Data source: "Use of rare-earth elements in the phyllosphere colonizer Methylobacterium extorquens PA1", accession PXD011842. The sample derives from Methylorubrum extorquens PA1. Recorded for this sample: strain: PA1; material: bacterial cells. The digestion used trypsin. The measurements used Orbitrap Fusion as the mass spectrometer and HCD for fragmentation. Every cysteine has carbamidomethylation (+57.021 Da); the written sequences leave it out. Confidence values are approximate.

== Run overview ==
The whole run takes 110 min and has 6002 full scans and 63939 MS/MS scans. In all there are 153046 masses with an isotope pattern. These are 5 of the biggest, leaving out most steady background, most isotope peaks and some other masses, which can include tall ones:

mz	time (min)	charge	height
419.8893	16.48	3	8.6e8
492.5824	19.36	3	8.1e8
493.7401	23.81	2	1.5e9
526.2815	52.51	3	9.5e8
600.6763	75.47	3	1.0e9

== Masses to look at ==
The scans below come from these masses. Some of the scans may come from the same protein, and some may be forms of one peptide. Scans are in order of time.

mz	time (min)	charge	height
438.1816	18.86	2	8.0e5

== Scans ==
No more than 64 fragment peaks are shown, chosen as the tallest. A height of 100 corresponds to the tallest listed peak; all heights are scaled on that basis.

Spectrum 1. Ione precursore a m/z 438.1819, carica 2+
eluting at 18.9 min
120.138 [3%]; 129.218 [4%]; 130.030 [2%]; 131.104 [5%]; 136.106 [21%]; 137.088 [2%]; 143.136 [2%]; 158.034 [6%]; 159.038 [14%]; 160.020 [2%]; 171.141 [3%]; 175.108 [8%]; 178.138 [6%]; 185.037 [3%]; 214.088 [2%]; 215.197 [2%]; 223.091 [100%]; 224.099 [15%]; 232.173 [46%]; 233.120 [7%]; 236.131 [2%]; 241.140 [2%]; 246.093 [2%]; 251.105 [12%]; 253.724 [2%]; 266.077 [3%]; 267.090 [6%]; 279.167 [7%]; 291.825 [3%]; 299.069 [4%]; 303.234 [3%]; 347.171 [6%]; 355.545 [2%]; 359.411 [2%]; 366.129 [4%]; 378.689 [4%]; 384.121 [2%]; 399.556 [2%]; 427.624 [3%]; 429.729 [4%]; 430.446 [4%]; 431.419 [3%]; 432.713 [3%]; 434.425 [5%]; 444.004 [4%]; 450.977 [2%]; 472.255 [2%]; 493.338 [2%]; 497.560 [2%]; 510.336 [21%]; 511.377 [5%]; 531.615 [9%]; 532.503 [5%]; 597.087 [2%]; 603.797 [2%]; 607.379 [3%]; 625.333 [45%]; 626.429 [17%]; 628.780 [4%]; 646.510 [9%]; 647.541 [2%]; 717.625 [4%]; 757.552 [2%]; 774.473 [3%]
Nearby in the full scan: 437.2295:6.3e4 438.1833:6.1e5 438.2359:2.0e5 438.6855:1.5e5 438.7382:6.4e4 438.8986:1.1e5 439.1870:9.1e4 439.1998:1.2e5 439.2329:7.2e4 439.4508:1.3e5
Peak assignments: 347.171 is y3 +DGR, 251.105 is b2 +SY, 366.129 is b3 +D
Top candidate: SYDYDGR
Assignment confidence: 35%
Protein: DUF1236 domain-containing protein (BK022_06895, A0A1S1P7H2, Methylorubrum extorquens), if the peptide is right

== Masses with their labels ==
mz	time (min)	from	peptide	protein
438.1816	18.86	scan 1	SYDYDGR (only a guess)	DUF1236 domain-containing protein (A0A1S1P7H2), if the peptide is right